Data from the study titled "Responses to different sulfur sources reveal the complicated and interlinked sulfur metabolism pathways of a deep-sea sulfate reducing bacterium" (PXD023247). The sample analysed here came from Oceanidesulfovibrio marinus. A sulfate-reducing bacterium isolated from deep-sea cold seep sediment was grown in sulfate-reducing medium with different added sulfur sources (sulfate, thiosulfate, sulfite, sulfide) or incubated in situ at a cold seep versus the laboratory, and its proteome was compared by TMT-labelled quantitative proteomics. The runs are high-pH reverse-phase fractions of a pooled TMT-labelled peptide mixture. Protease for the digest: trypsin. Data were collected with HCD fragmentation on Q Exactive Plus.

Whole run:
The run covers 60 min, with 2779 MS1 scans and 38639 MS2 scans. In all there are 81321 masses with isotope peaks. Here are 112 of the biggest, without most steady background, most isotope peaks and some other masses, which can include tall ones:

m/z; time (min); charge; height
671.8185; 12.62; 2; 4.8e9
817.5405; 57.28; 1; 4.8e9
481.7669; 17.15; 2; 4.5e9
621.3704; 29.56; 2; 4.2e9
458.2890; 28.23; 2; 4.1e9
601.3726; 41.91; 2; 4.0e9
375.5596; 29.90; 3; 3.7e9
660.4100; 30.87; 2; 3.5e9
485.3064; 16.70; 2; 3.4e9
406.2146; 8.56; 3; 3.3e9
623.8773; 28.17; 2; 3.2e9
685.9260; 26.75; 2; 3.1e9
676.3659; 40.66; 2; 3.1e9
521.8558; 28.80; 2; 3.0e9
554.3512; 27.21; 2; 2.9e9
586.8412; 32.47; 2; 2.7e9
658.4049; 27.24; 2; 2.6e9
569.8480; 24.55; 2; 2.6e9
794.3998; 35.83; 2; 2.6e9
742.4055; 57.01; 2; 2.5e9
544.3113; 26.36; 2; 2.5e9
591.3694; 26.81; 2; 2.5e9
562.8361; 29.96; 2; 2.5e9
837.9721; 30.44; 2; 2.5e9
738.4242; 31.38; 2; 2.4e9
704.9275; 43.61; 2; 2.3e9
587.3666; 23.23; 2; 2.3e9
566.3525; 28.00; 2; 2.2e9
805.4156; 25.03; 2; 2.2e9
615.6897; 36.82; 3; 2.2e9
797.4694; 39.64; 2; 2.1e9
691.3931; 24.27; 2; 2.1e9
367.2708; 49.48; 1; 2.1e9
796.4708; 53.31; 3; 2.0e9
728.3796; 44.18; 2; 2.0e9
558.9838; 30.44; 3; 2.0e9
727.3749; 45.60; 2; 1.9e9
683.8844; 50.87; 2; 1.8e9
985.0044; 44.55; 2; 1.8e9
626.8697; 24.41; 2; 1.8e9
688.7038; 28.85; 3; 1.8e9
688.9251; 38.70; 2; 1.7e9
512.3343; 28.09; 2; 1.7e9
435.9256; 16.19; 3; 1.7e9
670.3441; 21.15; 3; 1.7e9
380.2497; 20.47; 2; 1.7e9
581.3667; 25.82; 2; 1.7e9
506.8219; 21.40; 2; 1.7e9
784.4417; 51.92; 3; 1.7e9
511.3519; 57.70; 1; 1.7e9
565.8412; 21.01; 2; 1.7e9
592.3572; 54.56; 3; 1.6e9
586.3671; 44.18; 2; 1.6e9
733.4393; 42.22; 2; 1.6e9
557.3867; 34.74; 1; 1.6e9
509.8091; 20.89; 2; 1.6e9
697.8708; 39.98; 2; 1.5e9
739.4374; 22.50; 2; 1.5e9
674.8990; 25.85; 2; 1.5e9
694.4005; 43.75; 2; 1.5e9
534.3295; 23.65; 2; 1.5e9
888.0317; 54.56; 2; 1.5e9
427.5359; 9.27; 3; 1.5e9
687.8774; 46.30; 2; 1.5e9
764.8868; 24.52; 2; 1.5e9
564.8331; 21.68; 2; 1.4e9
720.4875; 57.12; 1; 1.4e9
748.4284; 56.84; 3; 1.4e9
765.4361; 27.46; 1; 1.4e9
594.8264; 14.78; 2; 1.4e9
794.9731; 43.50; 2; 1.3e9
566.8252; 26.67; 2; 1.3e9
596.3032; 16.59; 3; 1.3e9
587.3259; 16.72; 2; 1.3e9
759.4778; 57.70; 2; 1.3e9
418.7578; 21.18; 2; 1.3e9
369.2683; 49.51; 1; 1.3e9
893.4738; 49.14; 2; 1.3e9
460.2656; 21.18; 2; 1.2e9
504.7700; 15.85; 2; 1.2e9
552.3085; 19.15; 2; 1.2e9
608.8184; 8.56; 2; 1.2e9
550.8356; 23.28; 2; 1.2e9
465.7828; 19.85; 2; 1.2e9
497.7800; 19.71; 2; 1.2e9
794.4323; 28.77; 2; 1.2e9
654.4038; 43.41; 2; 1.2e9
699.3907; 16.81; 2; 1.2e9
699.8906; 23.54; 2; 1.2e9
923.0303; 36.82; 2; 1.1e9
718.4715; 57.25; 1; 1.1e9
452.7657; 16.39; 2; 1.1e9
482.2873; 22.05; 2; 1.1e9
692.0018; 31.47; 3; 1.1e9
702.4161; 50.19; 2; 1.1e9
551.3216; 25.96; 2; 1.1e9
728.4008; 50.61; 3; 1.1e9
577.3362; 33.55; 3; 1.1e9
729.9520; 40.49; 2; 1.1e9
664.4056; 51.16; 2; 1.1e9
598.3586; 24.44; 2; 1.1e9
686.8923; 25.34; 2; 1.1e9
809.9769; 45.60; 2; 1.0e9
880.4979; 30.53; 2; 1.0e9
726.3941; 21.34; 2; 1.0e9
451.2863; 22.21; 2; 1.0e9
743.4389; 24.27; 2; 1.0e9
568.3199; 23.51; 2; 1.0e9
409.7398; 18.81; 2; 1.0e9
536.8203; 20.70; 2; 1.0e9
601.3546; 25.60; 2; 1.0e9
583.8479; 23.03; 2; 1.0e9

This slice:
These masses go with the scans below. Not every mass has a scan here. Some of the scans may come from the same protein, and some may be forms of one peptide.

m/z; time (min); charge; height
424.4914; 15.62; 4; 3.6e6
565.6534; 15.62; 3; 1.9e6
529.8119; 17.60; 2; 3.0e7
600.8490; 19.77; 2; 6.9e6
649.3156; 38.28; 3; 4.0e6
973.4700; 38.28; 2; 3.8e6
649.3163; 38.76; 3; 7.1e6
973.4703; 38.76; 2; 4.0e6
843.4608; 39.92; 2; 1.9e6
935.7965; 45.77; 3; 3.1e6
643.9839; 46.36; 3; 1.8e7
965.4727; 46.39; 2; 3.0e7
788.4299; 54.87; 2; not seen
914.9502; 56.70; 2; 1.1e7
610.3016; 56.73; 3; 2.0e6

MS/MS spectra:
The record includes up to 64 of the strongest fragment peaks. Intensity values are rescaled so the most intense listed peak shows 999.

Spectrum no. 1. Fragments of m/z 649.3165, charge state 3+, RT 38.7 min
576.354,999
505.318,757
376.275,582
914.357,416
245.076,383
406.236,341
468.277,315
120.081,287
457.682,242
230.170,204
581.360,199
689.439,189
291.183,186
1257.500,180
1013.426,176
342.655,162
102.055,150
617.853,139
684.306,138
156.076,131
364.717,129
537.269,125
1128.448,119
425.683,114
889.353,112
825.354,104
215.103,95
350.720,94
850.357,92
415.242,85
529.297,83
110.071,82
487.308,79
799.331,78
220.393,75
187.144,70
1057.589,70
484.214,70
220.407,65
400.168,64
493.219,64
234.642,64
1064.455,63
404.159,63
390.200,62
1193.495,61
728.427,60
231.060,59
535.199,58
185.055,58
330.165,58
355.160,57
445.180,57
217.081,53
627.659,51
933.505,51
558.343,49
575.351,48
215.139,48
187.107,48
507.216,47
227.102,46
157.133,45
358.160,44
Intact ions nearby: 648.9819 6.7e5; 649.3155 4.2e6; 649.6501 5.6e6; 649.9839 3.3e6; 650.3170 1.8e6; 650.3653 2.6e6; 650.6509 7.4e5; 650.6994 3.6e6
Fragment matches:
376.275,y1 +K(tmt)
505.318,y2 +E
576.354,y3 +A
689.439,y4 +L
933.505,y6 +DE
390.200,b1 +(tmt)-C(cam)
537.269,b2 +F
684.306,b3 +M(ox)
799.331,b4 +D
914.357,b5 +D
1013.426,b6 +V
1128.448,b7 +D
1257.500,b8 +E
487.308,y2-H2O
558.343,y3-H2O
850.357,b5-CH4SO
1064.455,b7-CH4SO
1193.495,b8-CH4SO
187.107,internal DV-CO
215.103,internal DV
217.081,internal DE-CO
231.060,internal DD
245.076,internal DE
358.160,internal DEL
102.055,imm E
120.081,imm F
230.170,whole tag
First choice: (tmt)-C(cam)FM(ox)DDVDELAEK(tmt) (confidence 99%)

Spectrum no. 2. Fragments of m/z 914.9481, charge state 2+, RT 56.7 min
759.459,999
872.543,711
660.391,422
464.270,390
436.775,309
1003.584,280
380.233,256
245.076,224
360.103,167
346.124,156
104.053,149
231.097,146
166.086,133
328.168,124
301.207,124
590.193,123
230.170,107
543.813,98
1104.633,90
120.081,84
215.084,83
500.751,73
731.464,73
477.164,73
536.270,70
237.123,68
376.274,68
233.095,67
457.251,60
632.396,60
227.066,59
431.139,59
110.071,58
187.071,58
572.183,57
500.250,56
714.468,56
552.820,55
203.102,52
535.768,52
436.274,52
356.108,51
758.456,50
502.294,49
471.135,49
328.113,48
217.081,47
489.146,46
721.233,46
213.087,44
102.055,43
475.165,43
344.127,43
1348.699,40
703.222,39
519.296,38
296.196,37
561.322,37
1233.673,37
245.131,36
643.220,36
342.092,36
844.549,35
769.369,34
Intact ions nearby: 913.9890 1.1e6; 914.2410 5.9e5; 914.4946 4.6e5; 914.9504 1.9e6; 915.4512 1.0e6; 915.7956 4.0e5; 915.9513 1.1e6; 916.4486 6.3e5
Fragment matches:
166.086,y1 +F
237.123,y2 +A
301.207,b1 +(tmt)-A
464.270,b2 +Y
561.322,b3 +P
660.391,b4 +V
759.459,b5 +V
872.543,b6 +L
1003.584,b7 +M
1104.633,b8 +T
1233.673,b9 +E
1348.699,b10 +D
436.274,a2
632.396,a4
731.464,a5
844.549,a6
187.071,internal DA
203.102,internal TE-CO
213.087,internal TE-H2O
215.084,internal MT-H2O
217.081,internal ED-CO
227.066,internal ED-H2O
231.097,internal TE
233.095,internal MT
245.076,internal ED
245.131,internal LM
296.196,internal PVV
328.113,internal TED-H2O
342.092,internal DED-H2O
346.124,internal TED
360.103,internal DED
431.139,internal DEDA
475.165,internal TEDE
477.164,internal MTED
489.146,internal EDED
102.055,imm E
104.053,imm M
120.081,imm F
230.170,whole tag
First choice: (tmt)-AYPVVLMTEDEDAF (confidence 99%)

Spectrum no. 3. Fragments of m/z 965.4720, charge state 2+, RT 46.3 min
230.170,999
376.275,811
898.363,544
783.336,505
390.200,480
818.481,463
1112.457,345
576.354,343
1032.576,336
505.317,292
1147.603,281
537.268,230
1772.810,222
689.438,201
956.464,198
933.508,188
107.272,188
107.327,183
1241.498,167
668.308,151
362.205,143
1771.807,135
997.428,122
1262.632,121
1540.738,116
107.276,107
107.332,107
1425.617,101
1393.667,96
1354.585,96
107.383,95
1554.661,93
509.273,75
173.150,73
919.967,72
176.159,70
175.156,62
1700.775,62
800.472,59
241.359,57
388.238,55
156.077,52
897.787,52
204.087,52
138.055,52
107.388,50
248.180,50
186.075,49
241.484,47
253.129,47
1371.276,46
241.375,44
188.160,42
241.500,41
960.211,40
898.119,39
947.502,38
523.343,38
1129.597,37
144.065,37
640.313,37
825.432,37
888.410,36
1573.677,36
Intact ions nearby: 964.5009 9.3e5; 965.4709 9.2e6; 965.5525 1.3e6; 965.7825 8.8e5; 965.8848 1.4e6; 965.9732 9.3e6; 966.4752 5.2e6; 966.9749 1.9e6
Against scan 1, the neutral mass is about 16.00 Da lighter. Shared peaks include scan 1's b1, b2, y1, y2, y3, y4 and y6. Shifted by that mass: that scan's b3 to 668.308, b4 to 783.336, b5 to 898.363, b6 to 997.428, b7 to 1112.457.
Fragment matches:
376.275,y1 +K(tmt)
505.317,y2 +E
576.354,y3 +A
689.438,y4 +L
818.481,y5 +E
933.508,y6 +D
1032.576,y7 +V
1147.603,y8 +D
1262.632,y9 +D
1393.667,y10 +M
1540.738,y11 +F
390.200,b1 +(tmt)-C(cam)
537.268,b2 +F
668.308,b3 +M
783.336,b4 +D
898.363,b5 +D
997.428,b6 +V
1112.457,b7 +D
1241.498,b8 +E
1354.585,b9 +L
1425.617,b10 +A
1554.661,b11 +E
800.472,y5-H2O
1129.597,y8-H2O
362.205,a1
509.273,a2
640.313,a3
956.464,prec-H2O++
230.170,whole tag
First choice: (tmt)-C(cam)FMDDVDELAEK(tmt) (confidence 99%)

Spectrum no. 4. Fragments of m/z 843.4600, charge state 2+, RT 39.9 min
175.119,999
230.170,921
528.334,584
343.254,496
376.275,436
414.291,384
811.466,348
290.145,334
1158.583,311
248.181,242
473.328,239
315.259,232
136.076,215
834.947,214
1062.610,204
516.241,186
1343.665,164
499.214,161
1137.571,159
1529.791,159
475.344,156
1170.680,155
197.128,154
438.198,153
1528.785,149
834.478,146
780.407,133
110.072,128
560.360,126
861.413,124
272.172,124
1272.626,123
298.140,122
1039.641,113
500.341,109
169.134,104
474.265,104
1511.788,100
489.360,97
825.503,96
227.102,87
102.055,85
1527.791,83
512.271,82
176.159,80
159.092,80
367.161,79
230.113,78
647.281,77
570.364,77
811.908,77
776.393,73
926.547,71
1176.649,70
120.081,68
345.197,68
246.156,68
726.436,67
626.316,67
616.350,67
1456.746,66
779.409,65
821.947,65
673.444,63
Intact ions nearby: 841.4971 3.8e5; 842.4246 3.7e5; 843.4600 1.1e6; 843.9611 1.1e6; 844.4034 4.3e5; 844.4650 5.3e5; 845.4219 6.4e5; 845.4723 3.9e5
Fragment matches:
175.119,y1 +R
290.145,y2 +D
516.241,y4 +PE
647.281,y5 +M
861.413,y7 +TL
1158.583,y10 +PTV
1272.626,y11 +N
1343.665,y12 +A
343.254,b1 +(tmt)-L
414.291,b2 +A
528.334,b3 +N
726.436,b5 +PT
825.503,b6 +V
926.547,b7 +T
1039.641,b8 +L
1170.680,b9 +M
1511.788,b12 +PED
499.214,y4-NH3
315.259,a1
500.341,a3
834.947,prec-NH3++
227.102,internal PE
102.055,imm E
230.170,whole tag
First choice: (tmt)-LANPTVTLMPEDR (confidence 99%)

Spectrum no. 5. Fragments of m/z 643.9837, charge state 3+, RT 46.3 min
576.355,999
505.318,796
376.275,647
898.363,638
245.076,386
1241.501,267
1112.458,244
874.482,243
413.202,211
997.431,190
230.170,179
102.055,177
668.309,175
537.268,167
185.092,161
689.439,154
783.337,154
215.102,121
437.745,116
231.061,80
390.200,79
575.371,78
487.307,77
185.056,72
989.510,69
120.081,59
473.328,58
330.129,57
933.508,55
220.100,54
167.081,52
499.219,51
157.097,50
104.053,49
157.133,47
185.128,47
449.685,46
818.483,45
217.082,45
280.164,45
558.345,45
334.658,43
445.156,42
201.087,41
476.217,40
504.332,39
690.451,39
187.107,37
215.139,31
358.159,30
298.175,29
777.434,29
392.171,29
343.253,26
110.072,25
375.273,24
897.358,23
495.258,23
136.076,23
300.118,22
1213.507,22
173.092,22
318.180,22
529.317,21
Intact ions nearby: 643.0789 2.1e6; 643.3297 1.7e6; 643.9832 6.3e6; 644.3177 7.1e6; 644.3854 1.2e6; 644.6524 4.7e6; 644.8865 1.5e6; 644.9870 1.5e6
Same neutral mass as scan 3, in a different charge state and at about the same time. Shared peaks include scan 3's b7, b8, y1, y2, y3, y4, y5 and y6.
Fragment matches:
376.275,y1 +K(tmt)
505.318,y2 +E
576.355,y3 +A
689.439,y4 +L
818.483,y5 +E
933.508,y6 +D
390.200,b1 +(tmt)-C(cam)
537.268,b2 +F
668.309,b3 +M
783.337,b4 +D
898.363,b5 +D
997.431,b6 +V
1112.458,b7 +D
1241.501,b8 +E
487.307,y2-H2O
558.345,y3-H2O
280.164,y3-NH3++
1213.507,a8
157.133,internal LA-CO
173.092,internal AE-CO
185.128,internal LA
187.107,internal DV-CO
201.087,internal AE
215.102,internal DV
217.082,internal DE-CO
231.061,internal DD
245.076,internal DE
330.129,internal DDV
358.159,internal DEL
445.156,internal DDVD
102.055,imm E
104.053,imm M
120.081,imm F
230.170,whole tag
First choice: (tmt)-C(cam)FMDDVDELAEK(tmt) (confidence 99%)

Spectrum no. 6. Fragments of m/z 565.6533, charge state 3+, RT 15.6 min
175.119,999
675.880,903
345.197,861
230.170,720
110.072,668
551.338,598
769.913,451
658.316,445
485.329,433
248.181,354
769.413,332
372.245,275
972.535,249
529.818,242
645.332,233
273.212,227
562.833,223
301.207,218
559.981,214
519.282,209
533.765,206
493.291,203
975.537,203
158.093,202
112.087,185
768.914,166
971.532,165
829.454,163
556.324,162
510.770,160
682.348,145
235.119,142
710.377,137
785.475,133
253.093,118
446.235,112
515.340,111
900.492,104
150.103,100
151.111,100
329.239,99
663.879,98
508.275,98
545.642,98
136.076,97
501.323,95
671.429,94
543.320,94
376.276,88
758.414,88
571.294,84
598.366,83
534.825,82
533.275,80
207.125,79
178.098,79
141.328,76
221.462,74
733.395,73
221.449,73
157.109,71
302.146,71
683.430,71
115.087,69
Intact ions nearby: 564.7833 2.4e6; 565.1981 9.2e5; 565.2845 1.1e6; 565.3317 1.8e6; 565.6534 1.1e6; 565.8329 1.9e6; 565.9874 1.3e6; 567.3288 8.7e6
Fragment matches:
175.119,y1 +R
710.377,y6
562.833,y8++ +GK(tmt)
675.880,y10++ +PE
345.197,b1 +(tmt)-D
571.294,b3 +PE
493.291,b5++ +GK(tmt)
663.879,b8++ +PLM
157.109,y1-H2O
158.093,y1-NH3
559.981,prec-NH3+++
110.072,imm H
112.087,imm R-NH3
230.170,whole tag
First choice: (tmt)-DPEGK(tmt)PLMHGR (confidence 99%)

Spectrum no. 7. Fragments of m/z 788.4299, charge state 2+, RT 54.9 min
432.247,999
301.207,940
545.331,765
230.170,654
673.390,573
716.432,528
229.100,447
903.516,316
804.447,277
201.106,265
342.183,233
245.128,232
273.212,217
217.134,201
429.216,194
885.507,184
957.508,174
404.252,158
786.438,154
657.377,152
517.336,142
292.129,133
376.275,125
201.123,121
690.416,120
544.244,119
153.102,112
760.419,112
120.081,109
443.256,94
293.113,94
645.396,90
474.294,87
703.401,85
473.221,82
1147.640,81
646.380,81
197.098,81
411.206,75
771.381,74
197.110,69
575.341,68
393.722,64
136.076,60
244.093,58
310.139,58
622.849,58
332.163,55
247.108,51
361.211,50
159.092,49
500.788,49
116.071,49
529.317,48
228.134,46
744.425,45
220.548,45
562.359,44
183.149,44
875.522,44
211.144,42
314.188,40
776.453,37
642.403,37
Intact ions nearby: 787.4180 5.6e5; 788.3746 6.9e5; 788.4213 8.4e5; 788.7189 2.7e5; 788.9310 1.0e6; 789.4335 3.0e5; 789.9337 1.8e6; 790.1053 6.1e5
Fragment matches:
310.139,y2 +QY
529.317,b3 +(tmt)-LDA
642.403,b4 +L
957.508,b7 +EAD
292.129,y2-H2O
293.113,y2-NH3
136.076,imm Y
230.170,whole tag
First choice: (tmt)-LDALEADPLVQY (confidence 35%)

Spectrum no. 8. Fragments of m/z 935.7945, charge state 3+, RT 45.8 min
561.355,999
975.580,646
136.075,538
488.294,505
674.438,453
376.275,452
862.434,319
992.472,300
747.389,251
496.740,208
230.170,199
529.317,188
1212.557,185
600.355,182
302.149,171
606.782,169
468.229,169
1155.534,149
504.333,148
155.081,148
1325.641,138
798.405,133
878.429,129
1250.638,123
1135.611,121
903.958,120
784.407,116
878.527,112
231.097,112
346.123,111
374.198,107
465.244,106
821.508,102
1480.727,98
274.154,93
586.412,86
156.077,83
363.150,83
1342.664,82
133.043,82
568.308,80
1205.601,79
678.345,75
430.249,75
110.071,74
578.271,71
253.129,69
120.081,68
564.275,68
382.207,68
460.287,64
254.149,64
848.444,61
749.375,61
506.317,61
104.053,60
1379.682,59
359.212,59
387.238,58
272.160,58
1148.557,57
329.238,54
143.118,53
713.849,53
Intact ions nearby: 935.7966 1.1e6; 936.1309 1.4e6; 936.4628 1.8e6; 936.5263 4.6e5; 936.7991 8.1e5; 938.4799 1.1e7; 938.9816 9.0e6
Fragment matches:
376.275,y1 +K(tmt)
504.333,y2 +Q
561.355,y3 +G
674.438,y4 +L
821.508,y5 +F
878.527,y6 +G
975.580,y7 +P
488.294,y7++
1135.611,y8 +C(cam)
568.308,y8++
1250.638,y9 +D
1379.682,y10 +E
1480.727,y11 +T
359.212,b1 +(tmt)-E
430.249,b2 +A
529.317,b3 +V
600.355,b4 +A
747.389,b5 +M(ox)
878.429,b6 +M
992.472,b8 +GG
1155.534,b9 +Y
1212.557,b10 +G
1325.641,b11 +I
1148.557,b10-CH4SO
155.081,internal PG
231.097,internal TE
254.149,internal GIT-H2O
272.160,internal GIT
302.149,internal PGF
346.123,internal TED
104.053,imm M
120.081,imm F
133.043,imm C(cam)
136.075,imm Y
230.170,whole tag
First choice: (tmt)-EAVAM(ox)MGGYGITEDC(cam)PGFLGQK(tmt) (confidence 99%)

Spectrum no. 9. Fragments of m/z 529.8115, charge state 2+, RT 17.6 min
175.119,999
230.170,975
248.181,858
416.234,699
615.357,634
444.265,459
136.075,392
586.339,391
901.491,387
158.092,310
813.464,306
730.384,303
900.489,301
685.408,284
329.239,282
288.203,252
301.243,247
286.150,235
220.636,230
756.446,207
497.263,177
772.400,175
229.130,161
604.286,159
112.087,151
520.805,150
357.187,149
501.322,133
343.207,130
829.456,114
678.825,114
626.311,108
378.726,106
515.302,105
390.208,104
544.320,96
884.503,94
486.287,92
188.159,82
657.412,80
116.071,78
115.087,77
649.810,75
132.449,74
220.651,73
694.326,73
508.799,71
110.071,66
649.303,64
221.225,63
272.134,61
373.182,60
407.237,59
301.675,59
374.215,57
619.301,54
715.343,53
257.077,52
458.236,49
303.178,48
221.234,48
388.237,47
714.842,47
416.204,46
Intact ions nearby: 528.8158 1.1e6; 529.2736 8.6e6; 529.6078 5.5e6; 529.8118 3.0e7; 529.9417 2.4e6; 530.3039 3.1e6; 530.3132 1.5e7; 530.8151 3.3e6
Fragment matches:
175.119,y1 +R
303.178,y3 +GA
374.215,y4 +A
544.320,y6 +AV
615.357,y7 +A
730.384,y8 +D
329.239,b1 +(tmt)-V
444.265,b2 +D
515.302,b3 +A
586.339,b4 +A
685.408,b5 +V
756.446,b6 +A
813.464,b7 +G
884.503,b8 +A
158.092,y1-NH3
229.130,y2-NH3
286.150,y3-NH3
357.187,y4-NH3
301.243,a1
657.412,a5
520.805,prec-H2O++
112.087,imm R-NH3
230.170,whole tag
First choice: (tmt)-VDAAVAGAR (confidence 99%)

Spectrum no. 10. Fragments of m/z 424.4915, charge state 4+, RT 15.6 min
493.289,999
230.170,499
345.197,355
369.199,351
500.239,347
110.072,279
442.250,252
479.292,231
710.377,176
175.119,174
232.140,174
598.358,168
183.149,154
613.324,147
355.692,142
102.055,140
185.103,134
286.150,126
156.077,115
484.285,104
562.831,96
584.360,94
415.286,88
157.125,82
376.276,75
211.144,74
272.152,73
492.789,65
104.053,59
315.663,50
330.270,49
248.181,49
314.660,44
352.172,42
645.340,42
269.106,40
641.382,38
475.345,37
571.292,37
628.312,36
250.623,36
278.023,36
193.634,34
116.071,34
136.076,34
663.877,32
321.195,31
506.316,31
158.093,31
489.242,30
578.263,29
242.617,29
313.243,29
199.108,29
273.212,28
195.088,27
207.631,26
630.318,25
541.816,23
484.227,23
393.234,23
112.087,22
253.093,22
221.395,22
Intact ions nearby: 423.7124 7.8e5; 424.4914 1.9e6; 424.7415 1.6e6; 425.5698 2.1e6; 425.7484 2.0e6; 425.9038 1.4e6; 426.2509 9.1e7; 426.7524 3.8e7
The same neutral mass as scan 6, in a different charge state and at about the same time. Shared peaks include that scan's b1, b3, b5++, b8++, y1, y6 and y8++.
Fragment matches:
175.119,y1 +R
232.140,y2 +G
369.199,y3 +H
185.103,y3++
500.239,y4 +M
250.623,y4++
613.324,y5 +L
710.377,y6 +P
355.692,y6++
562.831,y8++ +GK(tmt)
345.197,b1 +(tmt)-D
442.250,b2 +P
571.292,b3 +E
628.312,b4 +G
493.289,b5++ +K(tmt)
541.816,b6++ +P
598.358,b7++ +L
663.877,b8++ +M
158.093,y1-NH3
352.172,y3-NH3
484.285,b5-H2O++
183.149,internal PL-CO
195.088,internal HG
211.144,internal PL
269.106,internal MH
415.286,internal GK(tmt)
641.382,internal PEGK(tmt)
102.055,imm E
104.053,imm M
110.072,imm H
112.087,imm R-NH3
230.170,whole tag
First choice: (tmt)-DPEGK(tmt)PLMHGR (confidence 99%)

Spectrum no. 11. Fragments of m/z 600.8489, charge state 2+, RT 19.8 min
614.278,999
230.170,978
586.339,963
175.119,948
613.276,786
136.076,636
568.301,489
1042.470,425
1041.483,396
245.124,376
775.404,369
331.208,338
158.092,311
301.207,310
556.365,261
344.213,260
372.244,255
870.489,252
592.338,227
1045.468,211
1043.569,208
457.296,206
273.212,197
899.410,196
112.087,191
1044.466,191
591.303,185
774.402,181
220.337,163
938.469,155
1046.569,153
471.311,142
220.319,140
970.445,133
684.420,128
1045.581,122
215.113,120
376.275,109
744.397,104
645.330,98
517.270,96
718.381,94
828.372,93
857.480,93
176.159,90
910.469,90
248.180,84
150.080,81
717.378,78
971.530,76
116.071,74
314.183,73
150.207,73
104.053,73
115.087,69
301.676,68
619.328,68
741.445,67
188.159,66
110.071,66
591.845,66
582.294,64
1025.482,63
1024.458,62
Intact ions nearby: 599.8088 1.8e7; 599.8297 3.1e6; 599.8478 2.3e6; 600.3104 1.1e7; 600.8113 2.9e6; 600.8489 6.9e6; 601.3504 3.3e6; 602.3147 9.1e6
Fragment matches:
175.119,y1 +R
331.208,y3 +VG
517.270,y5 +GE
645.330,y6 +Q
744.397,y7 +V
857.480,y8 +L
344.213,b1 +(tmt)-N
457.296,b2 +L
556.365,b3 +V
684.420,b4 +Q
741.445,b5 +G
870.489,b6 +E
158.092,y1-NH3
215.113,y2-NH3
314.183,y3-NH3
591.845,prec-H2O++
592.338,prec-NH3++
112.087,imm R-NH3
230.170,whole tag
First choice: (tmt)-NLVQGEVGR (confidence 99%)
Likely also present: (tmt)-AAVDMGYSR/2 at m/z 599.81, with b2 372.244, b3 471.311, b4 586.339, y5 613.276, b5 717.378, b6 774.402

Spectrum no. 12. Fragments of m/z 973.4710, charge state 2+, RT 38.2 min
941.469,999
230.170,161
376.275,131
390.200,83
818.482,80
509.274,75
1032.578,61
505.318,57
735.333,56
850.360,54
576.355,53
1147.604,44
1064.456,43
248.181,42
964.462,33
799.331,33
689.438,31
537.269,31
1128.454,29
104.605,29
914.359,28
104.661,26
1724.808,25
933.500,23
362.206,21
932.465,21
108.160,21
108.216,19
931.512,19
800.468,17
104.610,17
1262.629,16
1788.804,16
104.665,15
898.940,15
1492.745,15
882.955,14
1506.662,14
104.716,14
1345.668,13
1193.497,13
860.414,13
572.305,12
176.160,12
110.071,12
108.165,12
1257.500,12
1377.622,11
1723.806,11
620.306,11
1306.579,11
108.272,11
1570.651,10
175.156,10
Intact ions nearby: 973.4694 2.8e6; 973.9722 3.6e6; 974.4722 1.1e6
Same neutral mass as scan 1, at another charge. Shared peaks include that scan's b5, b7, b8, y1, y2, y3, y4 and y6.
Fragment matches:
376.275,y1 +K(tmt)
505.318,y2 +E
576.355,y3 +A
689.438,y4 +L
818.482,y5 +E
933.500,y6 +D
1032.578,y7 +V
1147.604,y8 +D
1262.629,y9 +D
390.200,b1 +(tmt)-C(cam)
537.269,b2 +F
799.331,b4 +M(ox)D
914.359,b5 +D
1128.454,b7 +VD
1257.500,b8 +E
1570.651,b11 +LAE
800.468,y5-H2O
1345.668,y10-CH4SO
620.306,b3-CH4SO
735.333,b4-CH4SO
850.360,b5-CH4SO
1064.456,b7-CH4SO
1193.497,b8-CH4SO
1306.579,b9-CH4SO
1377.622,b10-CH4SO
1506.662,b11-CH4SO
362.206,a1
509.274,a2
941.469,prec-CH4SO++
964.462,prec-H2O++
230.170,whole tag
First choice: (tmt)-C(cam)FM(ox)DDVDELAEK(tmt) (confidence 99%)

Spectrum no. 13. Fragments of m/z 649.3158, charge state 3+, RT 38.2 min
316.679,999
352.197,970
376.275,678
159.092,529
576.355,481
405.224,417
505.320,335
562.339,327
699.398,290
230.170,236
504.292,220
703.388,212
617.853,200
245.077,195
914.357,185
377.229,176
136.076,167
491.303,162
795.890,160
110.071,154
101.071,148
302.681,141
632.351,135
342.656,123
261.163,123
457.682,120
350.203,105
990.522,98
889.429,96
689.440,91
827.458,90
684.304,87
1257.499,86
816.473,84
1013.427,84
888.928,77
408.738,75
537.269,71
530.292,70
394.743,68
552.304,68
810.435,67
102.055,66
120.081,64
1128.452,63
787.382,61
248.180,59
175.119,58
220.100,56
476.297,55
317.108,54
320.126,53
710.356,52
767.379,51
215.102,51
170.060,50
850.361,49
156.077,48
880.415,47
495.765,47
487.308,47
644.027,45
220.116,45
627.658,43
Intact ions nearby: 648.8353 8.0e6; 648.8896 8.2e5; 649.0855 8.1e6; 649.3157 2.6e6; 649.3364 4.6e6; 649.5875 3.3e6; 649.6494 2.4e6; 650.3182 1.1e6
The same neutral mass as scan 12, at another charge and at about the same time. The peaks in common include that scan's b2, b5, b7, b8, y1, y2, y3 and y4.
Fragment matches:
376.275,y1 +K(tmt)
505.320,y2 +E
576.355,y3 +A
689.440,y4 +L
537.269,b2 +(tmt)-C(cam)F
684.304,b3 +M(ox)
914.357,b5 +DD
1013.427,b6 +V
1128.452,b7 +D
1257.499,b8 +E
487.308,y2-H2O
850.361,b5-CH4SO
102.055,imm E
120.081,imm F
230.170,whole tag
First choice: (tmt)-C(cam)FM(ox)DDVDELAEK(tmt) (confidence 99%)

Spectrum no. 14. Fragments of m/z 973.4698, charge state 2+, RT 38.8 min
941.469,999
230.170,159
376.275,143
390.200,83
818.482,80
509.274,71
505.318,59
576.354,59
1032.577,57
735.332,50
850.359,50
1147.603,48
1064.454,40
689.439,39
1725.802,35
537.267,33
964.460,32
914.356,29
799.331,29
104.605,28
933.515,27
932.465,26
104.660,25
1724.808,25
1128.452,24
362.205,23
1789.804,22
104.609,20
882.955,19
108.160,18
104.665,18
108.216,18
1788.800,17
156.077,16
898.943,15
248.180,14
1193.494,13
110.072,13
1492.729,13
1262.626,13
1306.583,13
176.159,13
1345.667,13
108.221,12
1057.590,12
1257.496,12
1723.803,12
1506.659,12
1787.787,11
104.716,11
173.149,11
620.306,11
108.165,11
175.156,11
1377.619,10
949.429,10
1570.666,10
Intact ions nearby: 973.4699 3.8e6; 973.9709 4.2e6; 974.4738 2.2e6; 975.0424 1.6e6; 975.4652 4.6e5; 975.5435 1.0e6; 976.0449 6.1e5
The same neutral mass as scan 13, in a different charge state. Shared peaks include scan 13's b2, b5, b7, b8, y1, y2, y3 and y4.
Fragment matches:
376.275,y1 +K(tmt)
505.318,y2 +E
576.354,y3 +A
689.439,y4 +L
818.482,y5 +E
933.515,y6 +D
1032.577,y7 +V
1147.603,y8 +D
1262.626,y9 +D
390.200,b1 +(tmt)-C(cam)
537.267,b2 +F
799.331,b4 +M(ox)D
914.356,b5 +D
1128.452,b7 +VD
1257.496,b8 +E
1570.666,b11 +LAE
1345.667,y10-CH4SO
1492.729,y11-CH4SO
620.306,b3-CH4SO
735.332,b4-CH4SO
850.359,b5-CH4SO
949.429,b6-CH4SO
1064.454,b7-CH4SO
1193.494,b8-CH4SO
1306.583,b9-CH4SO
1377.619,b10-CH4SO
1506.659,b11-CH4SO
362.205,a1
509.274,a2
941.469,prec-CH4SO++
964.460,prec-H2O++
230.170,whole tag
First choice: (tmt)-C(cam)FM(ox)DDVDELAEK(tmt) (confidence 99%)

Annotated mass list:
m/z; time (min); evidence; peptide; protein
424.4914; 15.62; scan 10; (tmt)-DPEGK(tmt)PLMHGR; Acyl-CoA dehydrogenase (A0ABX6NEM8)
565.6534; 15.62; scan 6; (tmt)-DPEGK(tmt)PLMHGR; Acyl-CoA dehydrogenase (A0ABX6NEM8)
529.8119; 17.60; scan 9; (tmt)-VDAAVAGAR; Acyl-CoA dehydrogenase (A0ABX6NEM8)
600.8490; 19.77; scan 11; (tmt)-NLVQGEVGR; PLP-dependent aminotransferase family protein (A0A6P1ZLC9)
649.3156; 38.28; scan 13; (tmt)-C(cam)FM(ox)DDVDELAEK(tmt); Acyl-CoA dehydrogenase (A0ABX6NEM8)
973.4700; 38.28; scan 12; (tmt)-C(cam)FM(ox)DDVDELAEK(tmt); Acyl-CoA dehydrogenase (A0ABX6NEM8)
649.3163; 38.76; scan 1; (tmt)-C(cam)FM(ox)DDVDELAEK(tmt); Acyl-CoA dehydrogenase (A0ABX6NEM8)
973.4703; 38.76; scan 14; (tmt)-C(cam)FM(ox)DDVDELAEK(tmt); Acyl-CoA dehydrogenase (A0ABX6NEM8)
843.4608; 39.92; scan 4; (tmt)-LANPTVTLMPEDR; PLP-dependent aminotransferase family protein (A0A6P1ZLC9)
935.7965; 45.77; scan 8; (tmt)-EAVAM(ox)MGGYGITEDC(cam)PGFLGQK(tmt); Acyl-CoA dehydrogenase (A0ABX6NEM8)
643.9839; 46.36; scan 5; (tmt)-C(cam)FMDDVDELAEK(tmt); Acyl-CoA dehydrogenase (A0ABX6NEM8)
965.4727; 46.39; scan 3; (tmt)-C(cam)FMDDVDELAEK(tmt); Acyl-CoA dehydrogenase (A0ABX6NEM8)
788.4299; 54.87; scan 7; (tmt)-LDALEADPLVQY (only a guess); Acyl-CoA dehydrogenase (A0ABX6NEM8), if the peptide is right
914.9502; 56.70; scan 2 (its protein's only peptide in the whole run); (tmt)-AYPVVLMTEDEDAF; Serine/threonine protein kinase (A0ABX6NGU4) (rests on one peptide)
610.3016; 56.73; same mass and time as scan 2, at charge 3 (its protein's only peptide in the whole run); (tmt)-AYPVVLMTEDEDAF; Serine/threonine protein kinase (A0ABX6NGU4) (rests on one peptide)

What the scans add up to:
- Scans 1, 3, 5, 6, 8, 9, 10, 12, 13 and 14: 4 peptides of Acyl-CoA dehydrogenase (E8L03_08910, A0ABX6NEM8). These scans cover residues 455-476, 551-561, 581-592 and 669-677 of its 700 residues. Scan 7 may belong here too.
- Scans 4 and 11: 2 peptides of PLP-dependent aminotransferase family protein (DQK91_04450, A0A6P1ZLC9). These scans cover residues 65-73 and 241-253 of its 461 residues.